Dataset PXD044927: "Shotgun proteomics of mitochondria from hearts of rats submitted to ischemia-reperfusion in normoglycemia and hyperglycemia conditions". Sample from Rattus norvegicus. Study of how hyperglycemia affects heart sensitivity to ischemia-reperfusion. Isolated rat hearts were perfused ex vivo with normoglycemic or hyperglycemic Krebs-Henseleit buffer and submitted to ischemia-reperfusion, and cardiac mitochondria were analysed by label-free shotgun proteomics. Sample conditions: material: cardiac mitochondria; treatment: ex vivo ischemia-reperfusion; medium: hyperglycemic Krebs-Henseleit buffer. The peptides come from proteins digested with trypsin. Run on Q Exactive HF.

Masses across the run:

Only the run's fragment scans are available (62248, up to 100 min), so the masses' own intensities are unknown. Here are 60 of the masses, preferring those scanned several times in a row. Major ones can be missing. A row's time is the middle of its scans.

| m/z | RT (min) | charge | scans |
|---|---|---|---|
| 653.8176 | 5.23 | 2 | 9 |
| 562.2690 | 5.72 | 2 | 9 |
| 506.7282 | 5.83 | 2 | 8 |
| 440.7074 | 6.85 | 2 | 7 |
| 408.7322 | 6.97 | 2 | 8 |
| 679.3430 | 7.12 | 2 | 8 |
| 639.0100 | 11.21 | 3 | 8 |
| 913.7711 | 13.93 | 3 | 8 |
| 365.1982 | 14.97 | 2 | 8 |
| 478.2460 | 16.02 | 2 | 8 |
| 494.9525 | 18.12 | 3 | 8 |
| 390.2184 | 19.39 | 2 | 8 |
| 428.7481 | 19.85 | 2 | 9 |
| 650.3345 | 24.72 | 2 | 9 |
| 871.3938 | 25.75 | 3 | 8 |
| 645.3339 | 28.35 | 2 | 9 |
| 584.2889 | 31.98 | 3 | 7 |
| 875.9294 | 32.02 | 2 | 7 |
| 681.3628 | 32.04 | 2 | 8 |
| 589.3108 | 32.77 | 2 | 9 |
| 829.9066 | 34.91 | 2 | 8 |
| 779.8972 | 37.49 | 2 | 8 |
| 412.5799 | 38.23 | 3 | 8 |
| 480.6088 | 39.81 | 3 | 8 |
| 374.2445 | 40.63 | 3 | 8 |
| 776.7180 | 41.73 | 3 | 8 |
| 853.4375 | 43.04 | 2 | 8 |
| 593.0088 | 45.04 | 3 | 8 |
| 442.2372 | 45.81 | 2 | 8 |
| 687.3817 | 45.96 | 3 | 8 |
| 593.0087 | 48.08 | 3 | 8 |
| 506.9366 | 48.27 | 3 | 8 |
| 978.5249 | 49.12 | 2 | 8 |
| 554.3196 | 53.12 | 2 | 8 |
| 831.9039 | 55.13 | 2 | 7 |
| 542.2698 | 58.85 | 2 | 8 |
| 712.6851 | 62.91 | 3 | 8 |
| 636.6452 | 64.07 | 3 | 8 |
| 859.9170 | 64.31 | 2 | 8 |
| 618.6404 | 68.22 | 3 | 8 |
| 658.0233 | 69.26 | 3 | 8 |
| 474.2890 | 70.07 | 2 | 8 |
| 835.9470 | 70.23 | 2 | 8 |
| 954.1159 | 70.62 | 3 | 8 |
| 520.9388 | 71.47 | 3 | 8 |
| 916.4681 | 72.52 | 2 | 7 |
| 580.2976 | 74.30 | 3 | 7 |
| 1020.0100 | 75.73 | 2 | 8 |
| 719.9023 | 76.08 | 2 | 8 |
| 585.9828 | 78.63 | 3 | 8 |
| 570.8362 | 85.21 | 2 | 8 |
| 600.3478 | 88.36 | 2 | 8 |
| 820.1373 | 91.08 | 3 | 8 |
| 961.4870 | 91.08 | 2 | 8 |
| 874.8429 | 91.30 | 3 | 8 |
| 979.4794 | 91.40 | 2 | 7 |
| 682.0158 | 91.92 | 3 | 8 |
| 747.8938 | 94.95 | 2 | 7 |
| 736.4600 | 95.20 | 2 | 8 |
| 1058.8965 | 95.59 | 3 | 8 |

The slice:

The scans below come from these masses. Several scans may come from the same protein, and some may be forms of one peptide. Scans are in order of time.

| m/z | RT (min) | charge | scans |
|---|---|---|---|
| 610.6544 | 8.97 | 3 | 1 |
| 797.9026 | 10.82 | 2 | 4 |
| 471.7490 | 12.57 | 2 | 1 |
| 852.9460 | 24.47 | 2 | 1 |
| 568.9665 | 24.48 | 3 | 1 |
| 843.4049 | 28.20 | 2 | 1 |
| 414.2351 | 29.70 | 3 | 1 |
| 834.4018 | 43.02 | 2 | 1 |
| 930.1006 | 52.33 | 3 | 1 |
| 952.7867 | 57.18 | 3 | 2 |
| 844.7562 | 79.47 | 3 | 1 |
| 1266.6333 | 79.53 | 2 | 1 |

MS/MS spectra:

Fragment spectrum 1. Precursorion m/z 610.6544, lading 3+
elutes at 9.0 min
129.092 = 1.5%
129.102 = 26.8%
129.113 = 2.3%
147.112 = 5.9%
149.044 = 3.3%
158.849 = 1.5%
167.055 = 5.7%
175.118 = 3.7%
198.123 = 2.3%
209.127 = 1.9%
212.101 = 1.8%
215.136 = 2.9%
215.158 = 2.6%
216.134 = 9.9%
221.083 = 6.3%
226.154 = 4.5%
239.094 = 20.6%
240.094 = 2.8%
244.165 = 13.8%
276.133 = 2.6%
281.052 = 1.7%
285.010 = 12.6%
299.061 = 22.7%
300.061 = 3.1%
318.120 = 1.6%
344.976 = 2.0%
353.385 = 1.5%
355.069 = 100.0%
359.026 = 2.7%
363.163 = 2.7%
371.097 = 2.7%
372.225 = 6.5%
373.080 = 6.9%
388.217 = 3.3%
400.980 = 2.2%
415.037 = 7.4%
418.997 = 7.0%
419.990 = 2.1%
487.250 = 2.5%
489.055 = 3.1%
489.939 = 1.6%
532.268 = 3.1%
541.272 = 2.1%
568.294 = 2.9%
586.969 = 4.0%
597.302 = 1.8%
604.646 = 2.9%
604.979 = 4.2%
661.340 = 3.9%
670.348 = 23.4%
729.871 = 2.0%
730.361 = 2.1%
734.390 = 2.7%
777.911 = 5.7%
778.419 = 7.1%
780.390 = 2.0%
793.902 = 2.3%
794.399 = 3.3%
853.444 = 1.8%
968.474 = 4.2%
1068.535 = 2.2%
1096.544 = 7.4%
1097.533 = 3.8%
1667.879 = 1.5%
Assigned peaks: 147.112 y1+, 244.165 y2+, 372.225 y4+, 487.250 y5+, 670.348 y13++, 734.390 y14++, 777.911 y15++, 276.133 b3+, 363.163 b4+, 729.871 b14++, 793.902 b16++, 129.102 y1-H2O+, 226.154 y2-H2O+, 661.340 y13-H2O++, 604.646 parent-H2O+++, 604.979 parent-NH3+++, 129.113 immonium R, 778.419 y15++ M+1, 794.399 b16++ M+1
Peptide call: AGFSKPEASRPSKN(deam)GAPK
Confidence: fairly confident, 90%
From: NADH:ubiquinone oxidoreductase subunit V3 (Ndufv3, G3V644)

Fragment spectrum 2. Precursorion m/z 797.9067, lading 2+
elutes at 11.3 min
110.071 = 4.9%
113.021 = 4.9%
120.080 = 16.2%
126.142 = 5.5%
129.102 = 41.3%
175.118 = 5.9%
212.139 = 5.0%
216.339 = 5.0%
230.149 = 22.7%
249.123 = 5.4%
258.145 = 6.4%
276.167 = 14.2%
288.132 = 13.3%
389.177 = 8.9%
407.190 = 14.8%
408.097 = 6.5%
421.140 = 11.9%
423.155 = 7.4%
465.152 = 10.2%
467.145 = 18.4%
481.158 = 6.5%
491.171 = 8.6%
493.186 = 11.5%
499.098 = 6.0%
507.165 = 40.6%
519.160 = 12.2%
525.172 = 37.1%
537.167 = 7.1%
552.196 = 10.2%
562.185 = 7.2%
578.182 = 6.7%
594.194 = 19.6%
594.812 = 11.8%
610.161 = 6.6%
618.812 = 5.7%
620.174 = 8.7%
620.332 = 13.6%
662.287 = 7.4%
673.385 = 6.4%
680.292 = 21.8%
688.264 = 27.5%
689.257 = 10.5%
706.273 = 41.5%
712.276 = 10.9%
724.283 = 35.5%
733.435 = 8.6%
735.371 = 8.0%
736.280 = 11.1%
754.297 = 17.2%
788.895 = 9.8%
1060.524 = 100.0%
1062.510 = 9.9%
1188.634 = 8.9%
Assigned peaks: 175.118 y1+, 276.167 y2+, 620.332 y5+, 735.371 y6+, 1060.524 y9+, 1188.634 y10+, 594.812 y10++, 407.190 b4+, 1062.510 b10+, 288.132 b3-H2O+, 389.177 b4-H2O+, 788.895 parent-H2O++, 120.080 immonium F
Peptide call: GTFTKPVEDSKETR
Confidence: confident, 99%
From: NADH:ubiquinone oxidoreductase subunit V3 (Ndufv3, G3V644)

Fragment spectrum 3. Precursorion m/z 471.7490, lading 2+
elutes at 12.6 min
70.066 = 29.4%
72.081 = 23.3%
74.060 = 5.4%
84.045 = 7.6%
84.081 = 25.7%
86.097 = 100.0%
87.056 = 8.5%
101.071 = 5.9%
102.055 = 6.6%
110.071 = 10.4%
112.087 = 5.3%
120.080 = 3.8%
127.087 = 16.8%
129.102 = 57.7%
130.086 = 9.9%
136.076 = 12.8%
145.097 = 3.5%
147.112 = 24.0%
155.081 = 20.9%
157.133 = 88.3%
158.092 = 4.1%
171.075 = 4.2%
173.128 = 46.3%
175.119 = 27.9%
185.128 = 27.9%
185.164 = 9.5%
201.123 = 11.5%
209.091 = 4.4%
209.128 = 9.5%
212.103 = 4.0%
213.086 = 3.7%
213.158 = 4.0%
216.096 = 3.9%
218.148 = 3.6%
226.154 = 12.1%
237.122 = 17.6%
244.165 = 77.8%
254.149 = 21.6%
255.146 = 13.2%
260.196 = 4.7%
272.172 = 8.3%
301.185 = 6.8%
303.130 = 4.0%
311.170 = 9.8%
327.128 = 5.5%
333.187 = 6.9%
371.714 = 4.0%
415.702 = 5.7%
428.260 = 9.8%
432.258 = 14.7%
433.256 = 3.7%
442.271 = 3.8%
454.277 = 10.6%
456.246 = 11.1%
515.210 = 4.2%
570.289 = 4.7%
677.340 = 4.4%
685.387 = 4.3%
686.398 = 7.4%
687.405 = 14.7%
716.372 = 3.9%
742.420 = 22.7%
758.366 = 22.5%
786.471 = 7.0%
Assigned peaks: 147.112 y1+, 244.165 y2+, 456.246 y4+, 570.289 y5+, 758.366 y7+, 185.128 b2+, 129.102 y1-H2O+, 130.086 y1-NH3+, 226.154 y2-H2O+, 254.149 b3-H2O+, 157.133 a2+, 173.128 LS-CO internal, 201.123 LS internal, 212.103 NP internal, 213.086 PD internal, 216.096 TN internal, 303.130 STN internal, 327.128 NPD internal, 70.066 immonium P, 74.060 immonium T, 84.081 immonium K-NH3, 86.097 immonium L/I, 87.056 immonium N
Peptide call: ALSTNPDPK
Confidence: confident, 99%
From: 3-oxoacyl-[acyl-carrier-protein] synthase, mitochondrial (Oxsm, G3V6R7)

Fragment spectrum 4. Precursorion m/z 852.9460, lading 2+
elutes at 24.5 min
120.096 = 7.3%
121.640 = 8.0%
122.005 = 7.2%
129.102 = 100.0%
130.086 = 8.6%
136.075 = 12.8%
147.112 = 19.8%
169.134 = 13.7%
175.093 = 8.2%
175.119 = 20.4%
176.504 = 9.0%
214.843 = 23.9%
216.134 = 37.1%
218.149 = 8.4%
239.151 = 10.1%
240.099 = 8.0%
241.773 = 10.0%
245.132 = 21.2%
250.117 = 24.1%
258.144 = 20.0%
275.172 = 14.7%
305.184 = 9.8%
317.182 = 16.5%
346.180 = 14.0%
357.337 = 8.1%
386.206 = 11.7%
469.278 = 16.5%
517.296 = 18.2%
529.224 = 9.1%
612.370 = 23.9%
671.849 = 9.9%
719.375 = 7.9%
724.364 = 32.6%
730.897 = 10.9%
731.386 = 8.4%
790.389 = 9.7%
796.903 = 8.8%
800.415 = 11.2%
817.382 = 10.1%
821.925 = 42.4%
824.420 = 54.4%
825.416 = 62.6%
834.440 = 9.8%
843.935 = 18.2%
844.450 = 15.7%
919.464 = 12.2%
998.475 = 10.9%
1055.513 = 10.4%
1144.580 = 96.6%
Assigned peaks: 147.112 y1+, 275.172 y2+, 517.296 y4+, 919.464 y8+, 1144.580 y10+, 730.897 y13++, 245.132 b2+, 346.180 b3+, 129.102 y1-H2O+, 130.086 y1-NH3+, 258.144 y2-NH3+, 386.206 y3-H2O+, 671.849 y12-NH3++, 843.935 parent-H2O++, 317.182 TSK internal, 529.224 PQSSE internal
Peptide call: LMTSKPQSSEVLEQK
Confidence: confident, 99%
From: NADH:ubiquinone oxidoreductase subunit V3 (Ndufv3, G3V644)

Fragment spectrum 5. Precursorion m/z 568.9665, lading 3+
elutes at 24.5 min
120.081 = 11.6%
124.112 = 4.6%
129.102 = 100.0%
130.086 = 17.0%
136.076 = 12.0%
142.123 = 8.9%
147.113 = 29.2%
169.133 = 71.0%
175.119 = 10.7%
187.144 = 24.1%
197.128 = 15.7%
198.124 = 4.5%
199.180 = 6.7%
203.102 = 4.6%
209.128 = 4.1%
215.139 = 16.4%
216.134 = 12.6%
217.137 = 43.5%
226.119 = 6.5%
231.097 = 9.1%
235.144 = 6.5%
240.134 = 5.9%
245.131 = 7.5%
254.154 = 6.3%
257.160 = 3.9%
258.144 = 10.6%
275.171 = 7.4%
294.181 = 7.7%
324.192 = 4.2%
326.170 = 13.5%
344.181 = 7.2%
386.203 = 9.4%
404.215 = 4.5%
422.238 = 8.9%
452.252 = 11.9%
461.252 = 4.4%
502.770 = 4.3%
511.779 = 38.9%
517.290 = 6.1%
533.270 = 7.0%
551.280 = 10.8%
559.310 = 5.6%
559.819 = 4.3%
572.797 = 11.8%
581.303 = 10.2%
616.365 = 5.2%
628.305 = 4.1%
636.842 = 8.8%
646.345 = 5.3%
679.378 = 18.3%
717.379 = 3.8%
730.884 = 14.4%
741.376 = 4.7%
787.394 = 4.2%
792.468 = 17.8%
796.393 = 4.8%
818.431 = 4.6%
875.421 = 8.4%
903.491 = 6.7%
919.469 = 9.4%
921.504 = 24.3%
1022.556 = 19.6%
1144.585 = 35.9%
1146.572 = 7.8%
The same neutral mass as scan 4, in a different charge state and at about the same time. Shared peaks include that scan's b2+, y1+, y2+, y4+, y8+, y10+ and y13++.
Assigned peaks: 147.113 y1+, 275.171 y2+, 404.215 y3+, 517.290 y4+, 616.365 y5+, 919.469 y8+, 1144.585 y10+, 572.797 y10++, 636.842 y11++, 730.884 y13++, 796.393 y14++, 245.131 b2+, 129.102 y1-H2O+, 130.086 y1-NH3+, 257.160 y2-H2O+, 258.144 y2-NH3+, 386.203 y3-H2O+, 787.394 y14-H2O++, 217.137 a2+
Peptide call: LMTSKPQSSEVLEQK
Confidence: confident, 99%
From: NADH:ubiquinone oxidoreductase subunit V3 (Ndufv3, G3V644)

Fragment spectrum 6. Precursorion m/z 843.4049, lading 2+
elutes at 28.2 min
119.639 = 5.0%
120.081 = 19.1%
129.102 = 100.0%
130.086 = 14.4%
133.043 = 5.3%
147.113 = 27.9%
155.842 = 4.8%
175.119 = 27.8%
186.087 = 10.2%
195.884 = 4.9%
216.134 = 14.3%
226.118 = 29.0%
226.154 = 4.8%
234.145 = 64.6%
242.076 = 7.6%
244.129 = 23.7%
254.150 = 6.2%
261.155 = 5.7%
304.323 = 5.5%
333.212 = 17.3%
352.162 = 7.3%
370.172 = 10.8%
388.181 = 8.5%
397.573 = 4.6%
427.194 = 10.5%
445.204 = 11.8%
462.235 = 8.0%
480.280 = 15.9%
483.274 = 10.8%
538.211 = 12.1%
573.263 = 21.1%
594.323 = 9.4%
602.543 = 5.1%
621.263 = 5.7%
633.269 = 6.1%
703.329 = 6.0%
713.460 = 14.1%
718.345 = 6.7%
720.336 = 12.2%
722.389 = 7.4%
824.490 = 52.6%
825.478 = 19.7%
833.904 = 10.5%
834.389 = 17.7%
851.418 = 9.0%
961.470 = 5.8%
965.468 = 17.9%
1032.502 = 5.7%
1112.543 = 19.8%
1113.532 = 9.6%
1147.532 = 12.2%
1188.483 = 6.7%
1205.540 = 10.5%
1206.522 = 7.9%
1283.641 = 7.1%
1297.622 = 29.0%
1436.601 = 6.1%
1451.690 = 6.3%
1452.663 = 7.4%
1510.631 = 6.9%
Assigned peaks: 147.113 y1+, 234.145 y2+, 333.212 y3+, 480.280 y4+, 594.323 y5+, 722.389 y6+, 851.418 y7+, 965.468 y8+, 1112.543 y9+, 1297.622 y11+, 388.181 b4+, 445.204 b5+, 573.263 b6+, 720.336 b7+, 834.389 b8+, 1205.540 b11+, 129.102 y1-H2O+, 130.086 y1-NH3+, 216.134 y2-H2O+, 242.076 b3-H2O+, 370.172 b4-H2O+, 427.194 b5-H2O+, 352.162 b7-NH3++, 1188.483 b11-NH3+, 833.904 parent-H2O++, 186.087 GQ internal, 244.129 DK internal, 120.081 immonium F
Peptide call: GSDKGQFNEQNFVSK with an M+1 precursor
Confidence: confident, 99%
From: 3-oxoacyl-[acyl-carrier-protein] synthase, mitochondrial (Oxsm, G3V6R7)

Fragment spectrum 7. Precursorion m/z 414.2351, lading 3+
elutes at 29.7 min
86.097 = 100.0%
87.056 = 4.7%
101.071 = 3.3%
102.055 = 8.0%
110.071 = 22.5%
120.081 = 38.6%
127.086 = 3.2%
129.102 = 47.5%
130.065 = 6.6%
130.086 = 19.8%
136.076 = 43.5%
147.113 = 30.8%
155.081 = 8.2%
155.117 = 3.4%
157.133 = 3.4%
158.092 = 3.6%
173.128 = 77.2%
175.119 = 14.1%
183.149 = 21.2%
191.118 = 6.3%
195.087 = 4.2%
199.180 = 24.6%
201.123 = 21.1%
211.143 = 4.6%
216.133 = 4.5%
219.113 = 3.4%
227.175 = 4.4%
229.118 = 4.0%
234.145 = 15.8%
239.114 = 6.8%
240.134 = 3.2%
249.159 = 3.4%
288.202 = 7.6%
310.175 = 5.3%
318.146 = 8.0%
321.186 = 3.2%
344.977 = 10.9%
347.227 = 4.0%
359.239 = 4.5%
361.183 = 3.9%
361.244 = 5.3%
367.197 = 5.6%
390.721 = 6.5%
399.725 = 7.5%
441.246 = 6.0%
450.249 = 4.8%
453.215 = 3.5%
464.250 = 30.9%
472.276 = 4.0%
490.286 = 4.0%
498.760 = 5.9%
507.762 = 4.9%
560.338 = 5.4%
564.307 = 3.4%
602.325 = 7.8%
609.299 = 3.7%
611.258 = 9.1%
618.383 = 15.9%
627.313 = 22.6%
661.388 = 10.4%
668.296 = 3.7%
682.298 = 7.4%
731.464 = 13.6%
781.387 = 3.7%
Assigned peaks: 147.113 y1+, 234.145 y2+, 347.227 y3+, 560.338 y6+, 661.388 y7+, 399.725 y8++, 450.249 y9++, 507.762 y10++, 564.307 y11++, 227.175 b2+, 129.102 y1-H2O+, 130.086 y1-NH3+, 216.133 y2-H2O+, 201.123 y4-NH3++, 472.276 y5-NH3+, 390.721 y8-H2O++, 441.246 y9-H2O++, 498.760 y10-H2O++, 199.180 a2+, 86.097 immonium L/I, 110.071 immonium H
Peptide call: LLDTHTAAALSK
Confidence: confident, 99%
From: NADH:ubiquinone oxidoreductase subunit V3 (Ndufv3, G3V644)

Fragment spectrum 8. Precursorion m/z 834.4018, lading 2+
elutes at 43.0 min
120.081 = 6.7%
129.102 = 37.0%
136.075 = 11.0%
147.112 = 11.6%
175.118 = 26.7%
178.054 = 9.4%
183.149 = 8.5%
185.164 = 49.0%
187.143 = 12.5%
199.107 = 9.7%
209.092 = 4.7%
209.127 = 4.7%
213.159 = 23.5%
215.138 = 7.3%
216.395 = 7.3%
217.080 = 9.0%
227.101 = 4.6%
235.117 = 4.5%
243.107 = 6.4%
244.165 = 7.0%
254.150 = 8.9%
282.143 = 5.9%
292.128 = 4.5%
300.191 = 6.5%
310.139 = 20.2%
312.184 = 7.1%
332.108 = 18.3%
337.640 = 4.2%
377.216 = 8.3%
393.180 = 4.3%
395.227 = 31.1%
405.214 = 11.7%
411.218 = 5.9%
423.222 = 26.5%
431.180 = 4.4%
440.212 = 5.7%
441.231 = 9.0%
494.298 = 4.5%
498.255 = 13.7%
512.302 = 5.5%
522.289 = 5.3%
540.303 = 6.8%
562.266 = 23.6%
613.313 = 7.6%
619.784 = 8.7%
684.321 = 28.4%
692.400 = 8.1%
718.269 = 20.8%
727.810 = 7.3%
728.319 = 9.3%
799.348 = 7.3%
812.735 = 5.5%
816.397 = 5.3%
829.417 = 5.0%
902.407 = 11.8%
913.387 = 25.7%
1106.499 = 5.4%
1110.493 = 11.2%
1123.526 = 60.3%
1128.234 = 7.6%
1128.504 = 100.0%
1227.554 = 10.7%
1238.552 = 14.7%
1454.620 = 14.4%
Assigned peaks: 147.112 y1+, 411.218 y3+, 613.313 y5+, 902.407 y8+, 1128.504 y10+, 1227.554 y11+, 227.101 b2+, 441.231 b4+, 540.303 b5+, 129.102 y1-H2O+, 1110.493 y10-H2O+, 209.092 b2-H2O+, 310.139 b3-H2O+, 423.222 b4-H2O+, 522.289 b5-H2O+, 199.107 a2+, 512.302 a5+, 136.075 immonium Y
Peptide call: EPTLVPESSDTTTYK
Confidence: fairly confident, 95%
From: NADH:ubiquinone oxidoreductase subunit V3 (Ndufv3, G3V644)
Apparently also in the isolation window: LVSEDPINDGEWHR [z=2] - 175.118 y1+, 213.159 b2+, 300.191 b3+, 498.255 y3+, 684.321 y5+, 799.348 y6+, 913.387 y7+, 1123.526 y9+, 1238.552 y10+, 1454.620 y12+

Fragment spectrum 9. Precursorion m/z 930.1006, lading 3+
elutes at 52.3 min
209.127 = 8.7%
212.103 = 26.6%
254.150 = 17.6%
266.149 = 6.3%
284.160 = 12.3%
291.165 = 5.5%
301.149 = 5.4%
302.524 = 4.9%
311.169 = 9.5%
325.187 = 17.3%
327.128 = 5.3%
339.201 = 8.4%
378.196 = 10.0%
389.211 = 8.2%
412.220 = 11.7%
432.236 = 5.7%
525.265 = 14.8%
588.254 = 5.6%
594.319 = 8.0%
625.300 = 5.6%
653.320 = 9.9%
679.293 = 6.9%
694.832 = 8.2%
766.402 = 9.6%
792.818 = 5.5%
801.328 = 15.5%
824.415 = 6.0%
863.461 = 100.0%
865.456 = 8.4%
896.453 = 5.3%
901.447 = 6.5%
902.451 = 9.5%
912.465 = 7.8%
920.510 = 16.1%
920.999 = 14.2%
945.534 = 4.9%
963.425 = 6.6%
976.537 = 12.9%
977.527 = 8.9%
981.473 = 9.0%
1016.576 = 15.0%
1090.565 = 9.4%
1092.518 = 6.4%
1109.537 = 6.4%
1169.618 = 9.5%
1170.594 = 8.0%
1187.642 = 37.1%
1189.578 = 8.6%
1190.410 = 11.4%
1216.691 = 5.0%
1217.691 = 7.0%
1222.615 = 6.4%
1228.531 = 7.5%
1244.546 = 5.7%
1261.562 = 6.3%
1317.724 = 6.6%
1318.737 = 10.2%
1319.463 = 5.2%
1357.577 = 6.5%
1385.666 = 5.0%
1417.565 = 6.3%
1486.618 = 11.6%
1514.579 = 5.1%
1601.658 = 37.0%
Assigned peaks: 291.165 y3+, 378.196 y4+, 525.265 y5+, 653.320 y6+, 766.402 y7+, 863.461 y8+, 432.236 y8++, 976.537 y9+, 1187.642 y11+, 594.319 y11++, 284.160 b3+, 412.220 b4+, 1228.531 b11+, 1357.577 b12+, 679.293 b12++, 1486.618 b13+, 1601.658 b14+, 801.328 b14++, 963.425 b17++, 1169.618 y11-H2O+, 1170.594 y11-NH3+, 1244.546 y22-NH3++, 266.149 b3-H2O+, 792.818 b14-NH3++, 212.103 PN internal, 325.187 PVQ internal, 327.128 DPN internal, 339.201 PIQ internal
Peptide call: SPVQSADREEEEEDPNLPIQFSGSK
Confidence: confident, 99%
From: Ubiquinol-cytochrome c reductase complex assembly factor 4 (Uqcc4, D4ACY1)

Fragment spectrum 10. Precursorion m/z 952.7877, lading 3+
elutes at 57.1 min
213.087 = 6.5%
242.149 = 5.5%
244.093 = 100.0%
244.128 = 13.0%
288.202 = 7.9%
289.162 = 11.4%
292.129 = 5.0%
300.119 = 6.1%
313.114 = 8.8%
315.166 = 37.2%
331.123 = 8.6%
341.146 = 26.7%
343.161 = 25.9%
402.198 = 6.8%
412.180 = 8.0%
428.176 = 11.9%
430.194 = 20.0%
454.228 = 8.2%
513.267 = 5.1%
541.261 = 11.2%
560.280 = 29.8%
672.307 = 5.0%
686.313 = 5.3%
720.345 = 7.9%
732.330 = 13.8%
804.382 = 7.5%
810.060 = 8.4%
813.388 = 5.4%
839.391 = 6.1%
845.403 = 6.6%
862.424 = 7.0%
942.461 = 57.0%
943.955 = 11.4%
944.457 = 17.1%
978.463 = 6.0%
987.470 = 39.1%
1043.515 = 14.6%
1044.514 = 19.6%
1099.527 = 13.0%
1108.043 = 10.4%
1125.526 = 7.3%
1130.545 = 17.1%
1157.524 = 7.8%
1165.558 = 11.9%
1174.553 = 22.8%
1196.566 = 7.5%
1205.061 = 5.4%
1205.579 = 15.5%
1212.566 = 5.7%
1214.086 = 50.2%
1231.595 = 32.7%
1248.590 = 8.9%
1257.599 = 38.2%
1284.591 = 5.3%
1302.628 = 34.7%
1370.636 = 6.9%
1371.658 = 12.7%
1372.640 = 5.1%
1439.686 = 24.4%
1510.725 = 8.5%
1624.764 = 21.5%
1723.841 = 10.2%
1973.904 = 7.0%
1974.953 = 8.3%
Assigned peaks: 289.162 y2+, 560.280 y5+, 732.330 y7+, 845.403 y8+, 942.461 y9+, 1043.515 y10+, 1130.545 y11+, 1231.595 y12+, 1302.628 y13+, 1439.686 y14+, 720.345 y14++, 1510.725 y15+, 1624.764 y16+, 1723.841 y17+, 862.424 y17++, 943.955 y18++, 987.470 y19++, 1108.043 y21++, 1165.558 y22++, 1214.086 y23++, 1257.599 y24++, 244.093 b3+, 343.161 b4+, 430.194 b5+, 813.388 b16++, 1284.591 b26++, 978.463 y19-H2O++, 1099.527 y21-NH3++, 1205.061 y23-H2O++, 1205.579 y23-NH3++, 1248.590 y24-H2O++, 412.180 b5-H2O+, 804.382 b16-H2O++, 315.166 a4+, 402.198 a5+, 213.087 PD internal, 242.149 QI internal, 244.128 GVS internal, 300.119 SPD internal, 341.146 PDQ internal, 428.176 SPDQ internal, 454.228 PDQI internal, 541.261 PDQIS internal, 944.457 y18++ M+1
Peptide call: DAGVSPDQISYVNAHATSTPLGDAAENR
Confidence: confident, 99%
From: 3-oxoacyl-[acyl-carrier-protein] synthase, mitochondrial (Oxsm, G3V6R7)

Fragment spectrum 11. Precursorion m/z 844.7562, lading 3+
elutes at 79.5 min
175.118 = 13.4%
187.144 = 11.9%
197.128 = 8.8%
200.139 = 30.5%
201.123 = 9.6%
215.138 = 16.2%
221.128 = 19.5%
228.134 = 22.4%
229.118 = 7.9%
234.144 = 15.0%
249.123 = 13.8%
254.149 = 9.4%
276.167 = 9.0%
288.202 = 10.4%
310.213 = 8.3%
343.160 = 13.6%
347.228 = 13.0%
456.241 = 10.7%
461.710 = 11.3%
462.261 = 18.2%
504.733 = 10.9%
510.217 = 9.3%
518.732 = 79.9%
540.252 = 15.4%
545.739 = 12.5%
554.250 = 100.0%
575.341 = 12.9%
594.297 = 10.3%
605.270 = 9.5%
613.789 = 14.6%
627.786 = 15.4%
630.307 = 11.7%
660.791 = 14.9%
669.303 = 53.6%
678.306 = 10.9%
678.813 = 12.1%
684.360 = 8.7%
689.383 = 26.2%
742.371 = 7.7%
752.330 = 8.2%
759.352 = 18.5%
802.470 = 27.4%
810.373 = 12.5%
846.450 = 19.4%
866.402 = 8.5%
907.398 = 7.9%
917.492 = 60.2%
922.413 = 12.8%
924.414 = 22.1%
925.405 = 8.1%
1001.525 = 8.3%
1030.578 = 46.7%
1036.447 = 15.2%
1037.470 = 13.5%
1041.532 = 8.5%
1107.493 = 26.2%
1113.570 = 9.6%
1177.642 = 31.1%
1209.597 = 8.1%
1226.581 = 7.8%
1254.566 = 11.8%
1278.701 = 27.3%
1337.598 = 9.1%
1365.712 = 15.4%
Assigned peaks: 234.144 y2+, 347.228 y3+, 462.261 y4+, 575.341 y5+, 689.383 y6+, 802.470 y7+, 917.492 y8+, 1030.578 y9+, 1177.642 y10+, 1278.701 y11+, 1209.597 y20++, 228.134 b2+, 630.307 b5+, 759.352 b6+, 922.413 b7+, 461.710 b7++, 1036.447 b8+, 518.732 b8++, 1107.493 b9+, 554.250 b9++, 1254.566 b10+, 627.786 b10++, 678.306 b11++, 510.217 b8-NH3++, 545.739 b9-NH3++, 1337.598 b11-H2O+, 669.303 b11-H2O++, 200.139 a2+, 201.123 LS internal, 221.128 FT-CO internal, 229.118 LD internal, 249.123 FT internal, 343.160 DLN internal, 456.241 LDLN internal, 678.813 b11++ M+1
Peptide call: NLQHHEYNAFTFLDLNLDLSK
Confidence: confident, 99%
From: NADH:ubiquinone oxidoreductase subunit V3 (Ndufv3, G3V644)

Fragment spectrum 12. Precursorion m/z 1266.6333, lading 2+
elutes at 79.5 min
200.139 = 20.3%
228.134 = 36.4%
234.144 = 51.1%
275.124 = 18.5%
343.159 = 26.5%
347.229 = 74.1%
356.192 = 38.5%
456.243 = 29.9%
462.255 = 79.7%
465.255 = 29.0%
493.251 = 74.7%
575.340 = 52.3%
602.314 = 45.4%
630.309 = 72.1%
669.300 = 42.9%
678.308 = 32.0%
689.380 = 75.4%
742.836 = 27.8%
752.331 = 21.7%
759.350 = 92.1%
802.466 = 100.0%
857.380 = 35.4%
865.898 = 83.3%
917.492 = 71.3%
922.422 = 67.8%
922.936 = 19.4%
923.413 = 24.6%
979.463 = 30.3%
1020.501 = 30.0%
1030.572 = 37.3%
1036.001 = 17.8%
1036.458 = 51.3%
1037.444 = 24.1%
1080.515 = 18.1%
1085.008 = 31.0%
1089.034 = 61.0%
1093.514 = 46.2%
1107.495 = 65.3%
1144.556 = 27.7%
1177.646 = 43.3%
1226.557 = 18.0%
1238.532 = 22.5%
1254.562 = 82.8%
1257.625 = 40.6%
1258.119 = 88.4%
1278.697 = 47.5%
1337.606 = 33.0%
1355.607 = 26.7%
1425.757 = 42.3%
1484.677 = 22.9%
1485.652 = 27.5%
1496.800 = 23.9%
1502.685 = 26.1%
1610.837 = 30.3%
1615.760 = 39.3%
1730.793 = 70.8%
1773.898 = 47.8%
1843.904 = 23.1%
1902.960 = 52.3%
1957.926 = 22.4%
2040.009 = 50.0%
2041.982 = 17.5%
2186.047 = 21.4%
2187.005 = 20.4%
Same neutral mass as scan 11, at another charge and at about the same time. Shared peaks include that scan's y4+, y5+, y6+, y7+, y8+, y9+, y10+ and y11+.
Assigned peaks: 234.144 y2+, 347.229 y3+, 462.255 y4+, 575.340 y5+, 689.380 y6+, 802.466 y7+, 917.492 y8+, 1030.572 y9+, 1177.646 y10+, 1278.697 y11+, 1425.757 y12+, 1496.800 y13+, 1610.837 y14+, 1773.898 y15+, 1902.960 y16+, 2040.009 y17+, 1020.501 y17++, 1089.034 y18++, 228.134 b2+, 356.192 b3+, 493.251 b4+, 630.309 b5+, 759.350 b6+, 922.422 b7+, 1036.458 b8+, 1107.495 b9+, 1254.562 b10+, 1355.607 b11+, 678.308 b11++, 1502.685 b12+, 1615.760 b13+, 1730.793 b14+, 865.898 b14++, 1957.926 b16+, 979.463 b16++, 1036.001 b17++, 2186.047 b18+, 1093.514 b18++, 1080.515 y18-NH3++, 1144.556 y19-NH3++, 1337.606 b11-H2O+, 669.300 b11-H2O++, 1484.677 b12-H2O+, 1485.652 b12-NH3+, 742.836 b12-H2O++, 857.380 b14-NH3++, 1085.008 b18-NH3++, 200.139 a2+, 465.255 a4+, 602.314 a5+, 1257.625 parent-H2O++, 1258.119 parent-NH3++, 275.124 HH internal, 343.159 DLN internal, 456.243 LDLN internal
Peptide call: NLQHHEYNAFTFLDLNLDLSK
Confidence: confident, 99%
From: NADH:ubiquinone oxidoreductase subunit V3 (Ndufv3, G3V644)

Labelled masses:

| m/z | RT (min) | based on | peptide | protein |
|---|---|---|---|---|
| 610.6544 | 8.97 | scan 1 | AGFSKPEASRPSKN(deam)GAPK | Ndufv3 |
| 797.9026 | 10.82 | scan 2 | GTFTKPVEDSKETR | Ndufv3 |
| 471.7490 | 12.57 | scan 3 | ALSTNPDPK | Oxsm |
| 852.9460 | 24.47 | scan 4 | LMTSKPQSSEVLEQK | Ndufv3 |
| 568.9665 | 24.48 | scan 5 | LMTSKPQSSEVLEQK | Ndufv3 |
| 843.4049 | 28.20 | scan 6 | GSDKGQFNEQNFVSK with an M+1 precursor | Oxsm |
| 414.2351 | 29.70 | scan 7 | LLDTHTAAALSK | Ndufv3 |
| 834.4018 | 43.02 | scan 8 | EPTLVPESSDTTTYK | Ndufv3 |
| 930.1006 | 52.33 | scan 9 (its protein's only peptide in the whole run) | SPVQSADREEEEEDPNLPIQFSGSK | Uqcc4 (rests on one peptide) |
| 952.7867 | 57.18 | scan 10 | DAGVSPDQISYVNAHATSTPLGDAAENR | Oxsm |
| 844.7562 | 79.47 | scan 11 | NLQHHEYNAFTFLDLNLDLSK | Ndufv3 |
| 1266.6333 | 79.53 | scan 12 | NLQHHEYNAFTFLDLNLDLSK | Ndufv3 |

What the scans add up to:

- Scans 1, 2, 4, 5, 7, 8, 11 and 12: 6 peptides of NADH:ubiquinone oxidoreductase subunit V3 (Ndufv3, G3V644). These scans cover residues 68-79, 173-190, 221-234, 237-251 and 408-443 of its 458 residues.
- Scans 3, 6 and 10: 3 peptides of 3-oxoacyl-[acyl-carrier-protein] synthase, mitochondrial (Oxsm, G3V6R7). These scans cover residues 92-106, 250-258 and 331-358 of its 456 residues.